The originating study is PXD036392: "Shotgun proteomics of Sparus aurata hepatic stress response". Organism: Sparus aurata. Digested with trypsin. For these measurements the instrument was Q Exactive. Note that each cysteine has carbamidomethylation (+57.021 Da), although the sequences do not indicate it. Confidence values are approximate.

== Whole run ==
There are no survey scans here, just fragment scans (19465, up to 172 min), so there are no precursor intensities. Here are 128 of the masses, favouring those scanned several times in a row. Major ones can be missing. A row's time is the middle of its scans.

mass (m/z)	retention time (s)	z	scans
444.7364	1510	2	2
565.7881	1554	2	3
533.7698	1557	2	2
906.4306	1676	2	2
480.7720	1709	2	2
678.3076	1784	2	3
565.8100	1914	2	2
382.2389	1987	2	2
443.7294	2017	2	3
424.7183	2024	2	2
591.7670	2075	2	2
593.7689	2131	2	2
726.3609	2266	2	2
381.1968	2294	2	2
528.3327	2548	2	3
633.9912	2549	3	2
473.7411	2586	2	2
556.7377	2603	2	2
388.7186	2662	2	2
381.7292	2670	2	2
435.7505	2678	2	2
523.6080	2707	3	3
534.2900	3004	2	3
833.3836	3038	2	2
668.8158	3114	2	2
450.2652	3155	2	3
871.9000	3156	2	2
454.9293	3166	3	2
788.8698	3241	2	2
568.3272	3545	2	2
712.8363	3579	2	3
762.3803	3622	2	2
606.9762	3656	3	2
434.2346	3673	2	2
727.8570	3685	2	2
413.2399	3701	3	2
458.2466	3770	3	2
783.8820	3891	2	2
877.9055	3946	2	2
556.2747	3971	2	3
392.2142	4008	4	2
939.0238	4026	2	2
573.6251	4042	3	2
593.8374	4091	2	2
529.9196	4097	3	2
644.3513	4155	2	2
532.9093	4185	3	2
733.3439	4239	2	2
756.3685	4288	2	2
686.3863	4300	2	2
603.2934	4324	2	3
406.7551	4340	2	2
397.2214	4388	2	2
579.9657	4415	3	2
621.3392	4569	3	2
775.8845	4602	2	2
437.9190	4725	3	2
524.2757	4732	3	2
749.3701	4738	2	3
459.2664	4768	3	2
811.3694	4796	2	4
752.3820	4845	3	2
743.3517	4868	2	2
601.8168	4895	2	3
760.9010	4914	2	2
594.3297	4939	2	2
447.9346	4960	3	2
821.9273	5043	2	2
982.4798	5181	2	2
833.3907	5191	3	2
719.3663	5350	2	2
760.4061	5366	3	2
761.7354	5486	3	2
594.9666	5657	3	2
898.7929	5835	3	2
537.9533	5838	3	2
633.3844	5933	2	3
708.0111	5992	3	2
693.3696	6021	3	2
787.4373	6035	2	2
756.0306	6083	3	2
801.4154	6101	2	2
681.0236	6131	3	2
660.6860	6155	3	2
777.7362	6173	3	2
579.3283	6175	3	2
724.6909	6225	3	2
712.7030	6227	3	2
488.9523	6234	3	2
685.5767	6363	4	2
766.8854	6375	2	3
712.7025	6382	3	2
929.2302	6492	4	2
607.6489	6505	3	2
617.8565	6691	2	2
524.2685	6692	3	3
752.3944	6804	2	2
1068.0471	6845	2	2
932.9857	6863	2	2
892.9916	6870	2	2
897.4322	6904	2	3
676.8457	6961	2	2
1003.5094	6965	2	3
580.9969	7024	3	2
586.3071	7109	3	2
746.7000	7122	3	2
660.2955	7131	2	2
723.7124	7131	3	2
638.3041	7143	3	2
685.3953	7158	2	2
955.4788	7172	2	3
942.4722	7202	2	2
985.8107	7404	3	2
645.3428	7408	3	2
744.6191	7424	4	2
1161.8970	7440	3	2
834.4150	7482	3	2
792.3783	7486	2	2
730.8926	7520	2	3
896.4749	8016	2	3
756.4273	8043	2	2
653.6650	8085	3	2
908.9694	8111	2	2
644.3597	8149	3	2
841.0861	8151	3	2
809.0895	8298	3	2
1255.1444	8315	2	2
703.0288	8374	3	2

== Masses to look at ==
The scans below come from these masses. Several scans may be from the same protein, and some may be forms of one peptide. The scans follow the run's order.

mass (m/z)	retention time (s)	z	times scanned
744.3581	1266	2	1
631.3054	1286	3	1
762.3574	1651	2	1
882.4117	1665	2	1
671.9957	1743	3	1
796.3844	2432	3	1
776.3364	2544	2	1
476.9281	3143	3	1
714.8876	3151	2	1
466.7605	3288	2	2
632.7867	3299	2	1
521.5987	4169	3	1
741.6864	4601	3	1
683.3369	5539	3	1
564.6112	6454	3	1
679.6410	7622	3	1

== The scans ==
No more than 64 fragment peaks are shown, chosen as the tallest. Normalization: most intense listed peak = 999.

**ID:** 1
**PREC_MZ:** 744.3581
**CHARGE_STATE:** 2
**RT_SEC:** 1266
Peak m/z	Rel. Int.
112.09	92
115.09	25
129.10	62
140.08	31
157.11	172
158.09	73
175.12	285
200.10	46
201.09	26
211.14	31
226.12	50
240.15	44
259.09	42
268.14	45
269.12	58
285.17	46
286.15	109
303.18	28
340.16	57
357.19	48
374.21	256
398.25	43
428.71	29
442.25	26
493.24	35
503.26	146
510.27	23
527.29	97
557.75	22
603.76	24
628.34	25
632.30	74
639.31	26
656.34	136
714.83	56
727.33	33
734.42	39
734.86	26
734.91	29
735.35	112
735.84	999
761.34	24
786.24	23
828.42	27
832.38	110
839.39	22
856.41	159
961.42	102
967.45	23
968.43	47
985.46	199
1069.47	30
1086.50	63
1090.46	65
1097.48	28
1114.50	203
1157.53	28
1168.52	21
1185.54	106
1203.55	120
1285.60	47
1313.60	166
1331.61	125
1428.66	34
Possible peptides:
1. RQLEEAEEEAQR (confidence 99%)
Source protein: Myosin-9 (MYH9, A0A671YF98)
Matched peaks:
* 112.09 = imm. R-NH3
* 157.11 = y(1)-H2O
* 158.09 = y(1)-NH3
* 175.12 = y(1)
* 200.10 = internal AQ
* 201.09 = internal EA
* 259.09 = internal EE
* 268.14 = b(2)-NH3
* 285.17 = b(2)
* 286.15 = y(2)-NH3
* 303.18 = y(2)
* 357.19 = y(3)-NH3
* 374.21 = y(3)
* 398.25 = b(3)
* 428.71 = b(7)²⁺
* 493.24 = b(8)²⁺
* 503.26 = y(4)
* 510.27 = b(4)-NH3
* 527.29 = b(4)
* 557.75 = b(9)²⁺
* 628.34 = a(5)
* 632.30 = y(5)
* 639.31 = b(5)-NH3
* 656.34 = b(5)
* 735.35 = prec-H2O²⁺
* 735.84 = prec-NH3²⁺
* 761.34 = y(6)
* 828.42 = a(7)
* 832.38 = y(7)
* 839.39 = b(7)-NH3
* 856.41 = b(7)
* 961.42 = y(8)
* 967.45 = b(8)-H2O
* 968.43 = b(8)-NH3
* 985.46 = b(8)
* 1086.50 = a(9)
* 1090.46 = y(9)
* 1097.48 = b(9)-NH3
* 1114.50 = b(9)
* 1168.52 = b(10)-NH3
* 1185.54 = b(10)
* 1203.55 = y(10)
* 1285.60 = a(11)
* 1313.60 = b(11)
* 1331.61 = y(11)

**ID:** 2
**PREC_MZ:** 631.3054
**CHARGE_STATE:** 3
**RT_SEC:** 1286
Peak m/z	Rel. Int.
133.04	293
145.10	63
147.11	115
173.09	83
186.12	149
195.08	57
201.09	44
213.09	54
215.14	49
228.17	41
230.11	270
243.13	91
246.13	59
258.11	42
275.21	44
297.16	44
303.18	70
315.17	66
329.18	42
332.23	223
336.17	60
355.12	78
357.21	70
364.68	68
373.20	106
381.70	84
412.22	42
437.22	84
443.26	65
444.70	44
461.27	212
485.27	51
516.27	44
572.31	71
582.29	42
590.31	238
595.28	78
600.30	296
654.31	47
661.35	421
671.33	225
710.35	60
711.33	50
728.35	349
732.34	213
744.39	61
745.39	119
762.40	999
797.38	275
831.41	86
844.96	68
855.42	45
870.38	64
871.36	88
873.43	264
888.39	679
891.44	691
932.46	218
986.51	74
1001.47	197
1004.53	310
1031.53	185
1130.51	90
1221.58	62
Possible peptides:
1. KVEQDAGCLETAEEGKK (confidence 99%)
Source protein: Myosin-9 (MYH9, A0A671YF98)
Matched peaks:
* 133.04 = imm. C(cam)
* 145.10 = internal TA-CO
* 147.11 = y(1)
* 173.09 = internal TA
* 186.12 = internal GK
* 201.09 = internal AE
* 215.14 = internal LE-CO
* 228.17 = b(2)
* 230.11 = internal EQ-CO
* 243.13 = internal LE
* 258.11 = internal EQ
* 275.21 = y(2)
* 297.16 = internal EGK-H2O
* 315.17 = internal EGK
* 332.23 = y(3)
* 336.17 = b(6)²⁺
* 357.21 = b(3)
* 364.68 = b(7)²⁺
* 381.70 = y(7)²⁺
* 437.22 = y(8)-H2O²⁺
* 443.26 = y(4)-H2O
* 444.70 = b(8)²⁺
* 461.27 = y(4)
* 485.27 = b(4)
* 572.31 = y(5)-H2O
* 582.29 = b(5)-H2O
* 590.31 = y(5)
* 600.30 = b(5)
* 654.31 = b(6)-NH3
* 661.35 = y(6)
* 671.33 = b(6)
* 710.35 = b(7)-H2O
* 711.33 = b(7)-NH3
* 728.35 = b(7)
* 744.39 = y(7)-H2O
* 762.40 = y(7)
* 870.38 = b(8)-H2O
* 871.36 = b(8)-NH3
* 873.43 = y(8)-H2O
* 888.39 = b(8)
* 891.44 = y(8)
* 986.51 = y(9)-H2O
* 1001.47 = b(9)
* 1004.53 = y(9)
* 1130.51 = b(10)
* 1221.58 = y(11)

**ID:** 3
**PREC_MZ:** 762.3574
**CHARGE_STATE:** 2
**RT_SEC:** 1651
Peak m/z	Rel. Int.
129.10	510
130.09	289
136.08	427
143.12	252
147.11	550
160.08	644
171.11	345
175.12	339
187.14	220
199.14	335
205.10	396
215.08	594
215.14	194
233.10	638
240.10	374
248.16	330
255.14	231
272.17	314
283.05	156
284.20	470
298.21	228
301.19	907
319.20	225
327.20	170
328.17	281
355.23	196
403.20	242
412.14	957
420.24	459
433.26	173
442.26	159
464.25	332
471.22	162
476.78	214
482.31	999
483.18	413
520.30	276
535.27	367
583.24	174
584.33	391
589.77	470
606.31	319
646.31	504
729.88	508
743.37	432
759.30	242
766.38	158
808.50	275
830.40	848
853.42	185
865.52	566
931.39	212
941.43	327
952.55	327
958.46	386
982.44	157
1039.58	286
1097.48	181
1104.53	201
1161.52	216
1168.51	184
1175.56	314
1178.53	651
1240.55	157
Possible peptides:
1. MTIGYQSHADTATK (confidence 90%)
Source protein: Eukaryotic translation initiation factor 4eb (EIF4E, A0A671WV84)
Matched peaks:
* 129.10 = y(1)-H2O
* 130.09 = y(1)-NH3
* 136.08 = imm. Y
* 143.12 = internal IG-CO
* 147.11 = y(1)
* 171.11 = internal IG
* 187.14 = internal TI-CO
* 205.10 = a(2)
* 215.08 = b(2)-H2O
* 215.14 = internal TI
* 233.10 = b(2)
* 248.16 = y(2)
* 301.19 = y(3)-H2O
* 319.20 = y(3)
* 328.17 = b(3)-H2O
* 403.20 = b(4)
* 420.24 = y(4)
* 471.22 = y(9)-NH3²⁺
* 535.27 = y(5)
* 589.77 = y(11)²⁺
* 606.31 = y(6)
* 646.31 = y(12)²⁺
* 743.37 = y(7)
* 830.40 = y(8)
* 941.43 = y(9)-NH3
* 958.46 = y(9)
* 1161.52 = y(11)-NH3
* 1178.53 = y(11)

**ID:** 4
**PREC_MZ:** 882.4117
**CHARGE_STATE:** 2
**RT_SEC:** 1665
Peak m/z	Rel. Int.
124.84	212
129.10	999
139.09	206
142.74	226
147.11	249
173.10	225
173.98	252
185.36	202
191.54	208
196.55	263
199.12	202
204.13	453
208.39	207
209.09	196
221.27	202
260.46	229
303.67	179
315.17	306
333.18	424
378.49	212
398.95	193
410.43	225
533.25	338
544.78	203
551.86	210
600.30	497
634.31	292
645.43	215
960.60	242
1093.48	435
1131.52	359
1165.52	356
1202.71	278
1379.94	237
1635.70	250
Compared with scan 2, this peptide measures about 128.09 Da lighter. The peaks in common include scan 2's b(5) and y(1). Shifted by that mass: that scan's y(4) to 333.18 (y(3) here), y(6) to 533.25 (y(5) here), y(7) to 634.31 (y(6) here), y(11) to 1093.48 (y(10) here).
Possible peptides:
1. KVEQDAGCLETAEEGK (confidence 99%)
Source protein: Myosin-9 (MYH9, A0A671YF98)
Matched peaks:
* 129.10 = y(1)-H2O
* 147.11 = y(1)
* 204.13 = y(2)
* 315.17 = y(3)-H2O
* 333.18 = y(3)
* 533.25 = y(5)
* 600.30 = b(5)
* 634.31 = y(6)
* 1093.48 = y(10)

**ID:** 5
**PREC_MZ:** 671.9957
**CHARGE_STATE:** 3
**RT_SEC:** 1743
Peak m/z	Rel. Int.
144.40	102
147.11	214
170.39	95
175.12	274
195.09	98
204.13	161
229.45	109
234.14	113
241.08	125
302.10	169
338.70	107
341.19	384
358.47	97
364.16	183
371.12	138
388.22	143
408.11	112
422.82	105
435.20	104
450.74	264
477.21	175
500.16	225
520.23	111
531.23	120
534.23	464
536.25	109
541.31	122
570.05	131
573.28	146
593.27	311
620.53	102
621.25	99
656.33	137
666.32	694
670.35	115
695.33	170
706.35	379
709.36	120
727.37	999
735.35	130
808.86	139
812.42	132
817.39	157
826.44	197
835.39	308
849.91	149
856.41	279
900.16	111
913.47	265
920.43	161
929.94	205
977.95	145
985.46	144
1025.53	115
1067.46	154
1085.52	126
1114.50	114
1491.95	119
Compared with scan 1, the neutral mass is about 526.26 Da heavier. Shared peaks include scan 1's b(5), b(7), b(8), b(9) and y(1).
Possible peptides:
1. RQLEEAEEEAQRANANR (confidence 99%)
Source protein: Myosin-9 (MYH9, A0A671YF98)
Matched peaks:
* 175.12 = y(1)
* 450.74 = y(8)²⁺
* 593.27 = b(10)²⁺
* 656.33 = b(5)
* 666.32 = prec-NH3³⁺
* 709.36 = b(6)-H2O
* 727.37 = b(6)
* 735.35 = b(12)²⁺
* 808.86 = y(14)²⁺
* 856.41 = b(7)
* 920.43 = b(16)²⁺
* 985.46 = b(8)
* 1114.50 = b(9)
Likely interfering peptide: TGVHHYSGNNIELGTACGK, charge 3, m/z 672.32; its peaks: y(1) 147.11, y(2) 204.13, y(3) 364.16, y(4) 435.20, y(5) 536.25, b(6) 695.33, y(7) 706.35, y(8) 835.39, b(10) 1067.46

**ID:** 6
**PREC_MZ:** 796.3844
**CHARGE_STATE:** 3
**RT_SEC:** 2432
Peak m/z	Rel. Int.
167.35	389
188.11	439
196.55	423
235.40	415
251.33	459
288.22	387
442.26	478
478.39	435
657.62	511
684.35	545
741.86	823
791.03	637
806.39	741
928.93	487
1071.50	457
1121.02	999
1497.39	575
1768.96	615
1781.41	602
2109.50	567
Possible peptides:
1. RQAQLERDELQDEMNNQAAK (confidence 90%)
Source protein: Myosin-9 (MYH9, A0A671YF98)
Matched peaks:
* 684.35 = b(11)²⁺
* 741.86 = b(12)²⁺
* 806.39 = b(13)²⁺
* 928.93 = b(15)²⁺
* 1121.02 = b(19)²⁺

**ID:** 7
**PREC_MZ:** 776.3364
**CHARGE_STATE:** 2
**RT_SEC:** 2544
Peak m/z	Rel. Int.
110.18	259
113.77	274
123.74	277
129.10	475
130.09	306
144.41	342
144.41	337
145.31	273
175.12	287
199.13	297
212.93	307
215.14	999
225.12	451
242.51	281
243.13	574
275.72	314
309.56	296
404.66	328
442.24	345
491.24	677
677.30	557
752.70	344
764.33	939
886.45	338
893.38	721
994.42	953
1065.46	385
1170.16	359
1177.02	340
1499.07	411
Possible peptides:
1. ELEDATESADAMNR (confidence 99%)
Source protein: Myosin-9 (MYH9, A0A671YF98)
Matched peaks:
* 175.12 = y(1)
* 215.14 = a(2)
* 225.12 = b(2)-H2O
* 243.13 = b(2)
* 491.24 = y(4)
* 677.30 = y(6)
* 764.33 = y(7)
* 893.38 = y(8)
* 994.42 = y(9)
* 1065.46 = y(10)

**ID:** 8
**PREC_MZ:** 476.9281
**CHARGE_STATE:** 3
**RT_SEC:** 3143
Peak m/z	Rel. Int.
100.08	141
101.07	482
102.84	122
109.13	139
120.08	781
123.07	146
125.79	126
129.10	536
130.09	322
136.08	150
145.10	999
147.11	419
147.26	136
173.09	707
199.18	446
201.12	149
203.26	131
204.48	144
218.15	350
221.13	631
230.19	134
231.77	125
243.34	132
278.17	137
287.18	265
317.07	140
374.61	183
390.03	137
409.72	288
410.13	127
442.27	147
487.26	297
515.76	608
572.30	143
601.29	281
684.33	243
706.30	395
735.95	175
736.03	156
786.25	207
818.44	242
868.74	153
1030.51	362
Possible peptides:
1. TALLPDSRLDEAK (confidence 99%)
Source protein: Sidoreflexin (SFXN2, A0A671XAI1)
Matched peaks:
* 129.10 = y(1)-H2O
* 130.09 = y(1)-NH3
* 145.10 = a(2)
* 147.11 = y(1)
* 173.09 = b(2)
* 201.12 = y(2)-NH3
* 218.15 = y(2)
* 409.72 = y(7)²⁺
* 515.76 = y(9)²⁺
* 572.30 = y(10)²⁺
* 684.33 = internal PDSRLD
* 818.44 = y(7)
* 1030.51 = y(9)

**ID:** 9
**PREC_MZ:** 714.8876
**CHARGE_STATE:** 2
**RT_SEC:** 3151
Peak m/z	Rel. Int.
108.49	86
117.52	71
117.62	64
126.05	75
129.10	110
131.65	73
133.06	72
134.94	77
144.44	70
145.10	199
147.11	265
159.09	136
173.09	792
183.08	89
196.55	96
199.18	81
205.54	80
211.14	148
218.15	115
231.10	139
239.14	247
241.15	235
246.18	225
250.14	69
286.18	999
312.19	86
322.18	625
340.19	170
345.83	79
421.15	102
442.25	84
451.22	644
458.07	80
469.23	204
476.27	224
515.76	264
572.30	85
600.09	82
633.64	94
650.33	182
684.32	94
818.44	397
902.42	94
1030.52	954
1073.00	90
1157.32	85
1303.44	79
Same neutral mass as scan 8, at another charge and at about the same time. Recurring here: that scan's b(2), y(1), y(2), y(7), y(9), y(9)²⁺ and y(10)²⁺.
Possible peptides:
1. TALLPDSRLDEAK (confidence 99%)
Source protein: Sidoreflexin (SFXN2, A0A671XAI1)
Matched peaks:
* 129.10 = y(1)-H2O
* 145.10 = a(2)
* 147.11 = y(1)
* 173.09 = b(2)
* 211.14 = internal LP
* 218.15 = y(2)
* 286.18 = b(3)
* 515.76 = y(9)²⁺
* 572.30 = y(10)²⁺
* 818.44 = y(7)
* 1030.52 = y(9)

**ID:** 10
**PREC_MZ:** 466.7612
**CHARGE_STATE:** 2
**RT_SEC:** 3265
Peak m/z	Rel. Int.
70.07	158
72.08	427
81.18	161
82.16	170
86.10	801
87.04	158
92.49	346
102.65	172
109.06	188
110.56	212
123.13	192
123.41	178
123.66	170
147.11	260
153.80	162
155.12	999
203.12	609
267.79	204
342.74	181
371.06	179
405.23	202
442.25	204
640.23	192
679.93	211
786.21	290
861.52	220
Possible peptides: no confident match

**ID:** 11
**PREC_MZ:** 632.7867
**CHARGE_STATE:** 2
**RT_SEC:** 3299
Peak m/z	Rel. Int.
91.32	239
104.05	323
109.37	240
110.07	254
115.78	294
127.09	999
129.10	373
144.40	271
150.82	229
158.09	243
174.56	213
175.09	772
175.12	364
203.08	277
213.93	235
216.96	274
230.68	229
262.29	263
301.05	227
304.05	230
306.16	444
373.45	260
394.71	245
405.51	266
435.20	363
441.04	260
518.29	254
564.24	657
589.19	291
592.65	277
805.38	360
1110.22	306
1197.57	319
Possible peptides:
1. AMEQQLEEMR (confidence 99%)
Source protein: Myosin-9 (MYH9, A0A671YF98)
Matched peaks:
* 104.05 = imm. M
* 158.09 = y(1)-NH3
* 175.09 = a(2)
* 175.12 = y(1)
* 203.08 = b(2)
* 306.16 = y(2)
* 435.20 = y(3)
* 564.24 = y(4)
* 805.38 = y(6)

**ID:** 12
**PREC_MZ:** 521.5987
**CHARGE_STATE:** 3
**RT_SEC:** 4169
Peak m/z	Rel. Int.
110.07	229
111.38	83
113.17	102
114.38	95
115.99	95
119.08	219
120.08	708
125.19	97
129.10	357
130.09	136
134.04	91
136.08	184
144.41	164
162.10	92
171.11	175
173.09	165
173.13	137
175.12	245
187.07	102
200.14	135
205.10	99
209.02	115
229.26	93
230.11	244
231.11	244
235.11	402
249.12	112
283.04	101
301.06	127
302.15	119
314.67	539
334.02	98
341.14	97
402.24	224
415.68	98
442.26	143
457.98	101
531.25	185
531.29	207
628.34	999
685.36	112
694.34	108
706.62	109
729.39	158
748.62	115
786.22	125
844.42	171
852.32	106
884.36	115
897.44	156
Possible peptides:
1. TQFTAVADTPENLR (confidence 99%)
Source protein: LIM and SH3 domain protein 1 (LASP1, A0A671W8L0)
Matched peaks:
* 120.08 = imm. F
* 171.11 = internal AV
* 173.09 = internal TA
* 175.12 = y(1)
* 187.07 = internal AD
* 230.11 = b(2)
* 231.11 = internal FT-H2O
* 249.12 = internal FT
* 314.67 = y(5)²⁺
* 341.14 = internal PEN
* 402.24 = y(3)
* 531.25 = b(5)-H2O
* 531.29 = y(4)
* 628.34 = y(5)
* 729.39 = y(6)
* 844.42 = y(7)
* 897.44 = y(8)-H2O

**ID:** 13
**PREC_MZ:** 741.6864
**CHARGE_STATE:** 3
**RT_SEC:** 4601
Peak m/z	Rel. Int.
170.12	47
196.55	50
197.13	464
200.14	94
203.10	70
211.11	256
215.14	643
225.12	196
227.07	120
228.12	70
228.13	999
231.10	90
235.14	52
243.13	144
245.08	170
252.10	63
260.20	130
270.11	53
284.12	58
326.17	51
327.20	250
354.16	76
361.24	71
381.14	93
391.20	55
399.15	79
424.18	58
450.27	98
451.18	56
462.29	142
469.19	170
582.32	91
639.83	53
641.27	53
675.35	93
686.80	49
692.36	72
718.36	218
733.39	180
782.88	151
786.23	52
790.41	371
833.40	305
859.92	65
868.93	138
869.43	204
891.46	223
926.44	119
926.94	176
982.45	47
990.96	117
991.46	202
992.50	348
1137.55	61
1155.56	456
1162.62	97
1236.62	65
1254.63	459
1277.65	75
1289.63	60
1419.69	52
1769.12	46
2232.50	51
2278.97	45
Possible peptides:
1. ELEDATESADAMNREVTTLK (confidence 99%)
Source protein: Myosin-9 (MYH9, A0A671YF98)
Matched peaks:
* 215.14 = a(2)
* 225.12 = b(2)-H2O
* 243.13 = b(2)
* 260.20 = y(2)
* 354.16 = b(3)-H2O
* 361.24 = y(3)
* 462.29 = y(4)
* 469.19 = b(4)-H2O
* 641.27 = b(6)-H2O
* 718.36 = y(13)²⁺
* 782.88 = y(14)²⁺
* 833.40 = y(15)²⁺
* 859.92 = y(16)-H2O²⁺
* 868.93 = y(16)²⁺
* 869.43 = y(16)²⁺ isotope
* 926.44 = y(17)²⁺
* 926.94 = y(17)²⁺ isotope
* 982.45 = y(18)-NH3²⁺
* 990.96 = y(18)²⁺
* 991.46 = y(18)²⁺ isotope
* 1162.62 = y(10)
* 1277.65 = y(11)
Likely interfering peptide: VQVYTTGPGEFGVK, charge 2, m/z 741.39; its peaks: b(2) 228.13, b(3) 327.20, y(4) 450.27, b(6) 692.36, y(7) 733.39, y(8) 790.41, y(9) 891.46, y(10) 992.50, y(11) 1155.56, y(12) 1254.63

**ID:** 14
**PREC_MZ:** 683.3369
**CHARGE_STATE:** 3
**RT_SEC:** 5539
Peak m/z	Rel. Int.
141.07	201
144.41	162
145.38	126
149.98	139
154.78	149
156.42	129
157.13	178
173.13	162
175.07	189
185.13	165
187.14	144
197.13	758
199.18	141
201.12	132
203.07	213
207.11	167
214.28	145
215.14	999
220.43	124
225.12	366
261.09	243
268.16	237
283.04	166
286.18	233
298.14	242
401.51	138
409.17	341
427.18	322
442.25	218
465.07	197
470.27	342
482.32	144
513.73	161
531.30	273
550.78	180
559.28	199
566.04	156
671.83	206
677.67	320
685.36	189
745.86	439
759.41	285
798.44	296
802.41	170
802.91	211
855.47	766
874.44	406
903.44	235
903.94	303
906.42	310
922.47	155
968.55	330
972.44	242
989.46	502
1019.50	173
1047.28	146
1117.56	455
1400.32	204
Possible peptides:
1. ELDSLMEIKDDLDRNNK (confidence 99%)
Source protein: Myosin-9 (MYH9, A0A671YF98)
Matched peaks:
* 215.14 = a(2)
* 225.12 = b(2)-H2O
* 427.18 = b(4)-H2O
* 531.30 = y(4)
* 559.28 = y(9)²⁺
* 671.83 = y(11)-NH3²⁺
* 677.67 = prec-NH3³⁺
* 745.86 = y(12)²⁺
* 759.41 = y(6)
* 802.41 = y(13)²⁺
* 802.91 = y(13)²⁺ isotope
* 874.44 = y(7)
* 903.44 = y(15)²⁺
* 903.94 = y(15)²⁺ isotope
* 972.44 = y(8)-NH3
* 989.46 = y(8)
* 1117.56 = y(9)
Likely interfering peptide: LATLLGLQSPPTR, charge 2, m/z 683.91; its peaks: b(2) 185.13, b(3) 286.18, y(4) 470.27, y(6) 685.36, y(7) 798.44, y(8) 855.47, y(9) 968.55

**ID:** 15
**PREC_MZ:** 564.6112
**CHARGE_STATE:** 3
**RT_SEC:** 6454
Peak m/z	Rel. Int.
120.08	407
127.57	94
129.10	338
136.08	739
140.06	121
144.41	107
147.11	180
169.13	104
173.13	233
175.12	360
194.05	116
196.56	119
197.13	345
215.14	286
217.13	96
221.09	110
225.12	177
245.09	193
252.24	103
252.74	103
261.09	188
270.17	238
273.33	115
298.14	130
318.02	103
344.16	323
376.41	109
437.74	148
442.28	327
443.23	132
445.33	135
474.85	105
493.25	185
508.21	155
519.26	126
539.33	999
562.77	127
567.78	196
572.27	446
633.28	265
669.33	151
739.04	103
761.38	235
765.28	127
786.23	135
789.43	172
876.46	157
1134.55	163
Against scan 14, the neutral mass is about 356.18 Da lighter. Shifted by that mass, divided by the ion's charge: scan 14's y(4) to 175.12 (y(1) here), y(8) to 633.28 (y(5) here), y(9) to 761.38 (y(6) here), y(12)²⁺ to 567.78 (y(9)²⁺ here).
Possible peptides:
1. ELDSLMEIKDDLDR (confidence 90%)
Source protein: Myosin-9 (MYH9, A0A671YF98)
Matched peaks:
* 175.12 = y(1)
* 215.14 = a(2)
* 225.12 = b(2)-H2O
* 437.74 = y(7)²⁺
* 493.25 = y(8)-H2O²⁺
* 567.78 = y(9)²⁺
* 633.28 = y(5)
* 761.38 = y(6)
* 1134.55 = y(9)

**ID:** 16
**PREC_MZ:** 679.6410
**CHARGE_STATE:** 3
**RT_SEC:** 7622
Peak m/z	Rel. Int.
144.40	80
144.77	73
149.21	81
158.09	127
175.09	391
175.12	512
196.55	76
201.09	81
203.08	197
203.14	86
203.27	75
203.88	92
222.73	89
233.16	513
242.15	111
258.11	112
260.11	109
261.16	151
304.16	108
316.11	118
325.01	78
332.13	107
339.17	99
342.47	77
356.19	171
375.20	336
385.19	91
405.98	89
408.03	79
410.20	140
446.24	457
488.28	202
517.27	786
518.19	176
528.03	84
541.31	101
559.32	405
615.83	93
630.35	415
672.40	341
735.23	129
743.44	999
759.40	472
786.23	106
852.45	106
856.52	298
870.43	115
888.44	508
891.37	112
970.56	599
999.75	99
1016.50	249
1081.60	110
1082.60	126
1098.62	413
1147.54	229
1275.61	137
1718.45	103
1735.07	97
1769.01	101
Possible peptides:
1. AMEADMLQMQEELAAAER (confidence 99%)
Source protein: Myosin-9 (MYH9, A0A671YF98)
Matched peaks:
* 158.09 = y(1)-NH3
* 175.09 = a(2)
* 175.12 = y(1)
* 201.09 = internal EA
* 203.08 = b(2)
* 242.15 = internal LQ
* 258.11 = internal QE
* 260.11 = internal QM
* 304.16 = y(2)
* 316.11 = internal EAD
* 332.13 = b(3)
* 375.20 = y(3)
* 446.24 = y(4)
* 517.27 = y(5)
* 518.19 = b(5)
* 630.35 = y(6)
* 759.40 = y(7)
* 870.43 = y(8)-H2O
* 888.44 = y(8)
* 1016.50 = y(9)
* 1147.54 = y(10)
* 1275.61 = y(11)
Likely interfering peptide: FLQNLALALAER, charge 2, m/z 679.89; its peaks: b(2) 261.16, y(4) 488.28, y(5) 559.32, y(6) 672.40, y(7) 743.44, y(8) 856.52, y(9) 970.56, y(10) 1098.62

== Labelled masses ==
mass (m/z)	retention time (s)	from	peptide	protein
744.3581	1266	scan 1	RQLEEAEEEAQR	MYH9
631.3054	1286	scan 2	KVEQDAGCLETAEEGKK	MYH9
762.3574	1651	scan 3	MTIGYQSHADTATK	EIF4E
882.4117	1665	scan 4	KVEQDAGCLETAEEGK	MYH9
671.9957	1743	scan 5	RQLEEAEEEAQRANANR	MYH9
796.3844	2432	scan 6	RQAQLERDELQDEMNNQAAK	MYH9
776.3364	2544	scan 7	ELEDATESADAMNR	MYH9
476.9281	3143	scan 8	TALLPDSRLDEAK	SFXN2
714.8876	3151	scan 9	TALLPDSRLDEAK	SFXN2
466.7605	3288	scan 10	unknown	-
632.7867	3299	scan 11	AMEQQLEEMR	MYH9
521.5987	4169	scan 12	TQFTAVADTPENLR	LASP1
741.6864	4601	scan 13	ELEDATESADAMNREVTTLK	MYH9
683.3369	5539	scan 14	ELDSLMEIKDDLDRNNK	MYH9
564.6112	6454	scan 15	ELDSLMEIKDDLDR	MYH9
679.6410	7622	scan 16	AMEADMLQMQEELAAAER	MYH9

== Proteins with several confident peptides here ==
- Scans 1, 2, 4, 5, 6, 7, 11, 13, 14, 15 and 16: 11 peptides of Myosin-9 (MYH9, A0A671YF98). These scans cover residues 1376-1392, 1488-1504, 1533-1542, 1681-1698, 1701-1720, 1881-1897 and 1903-1922 of its 1961 residues.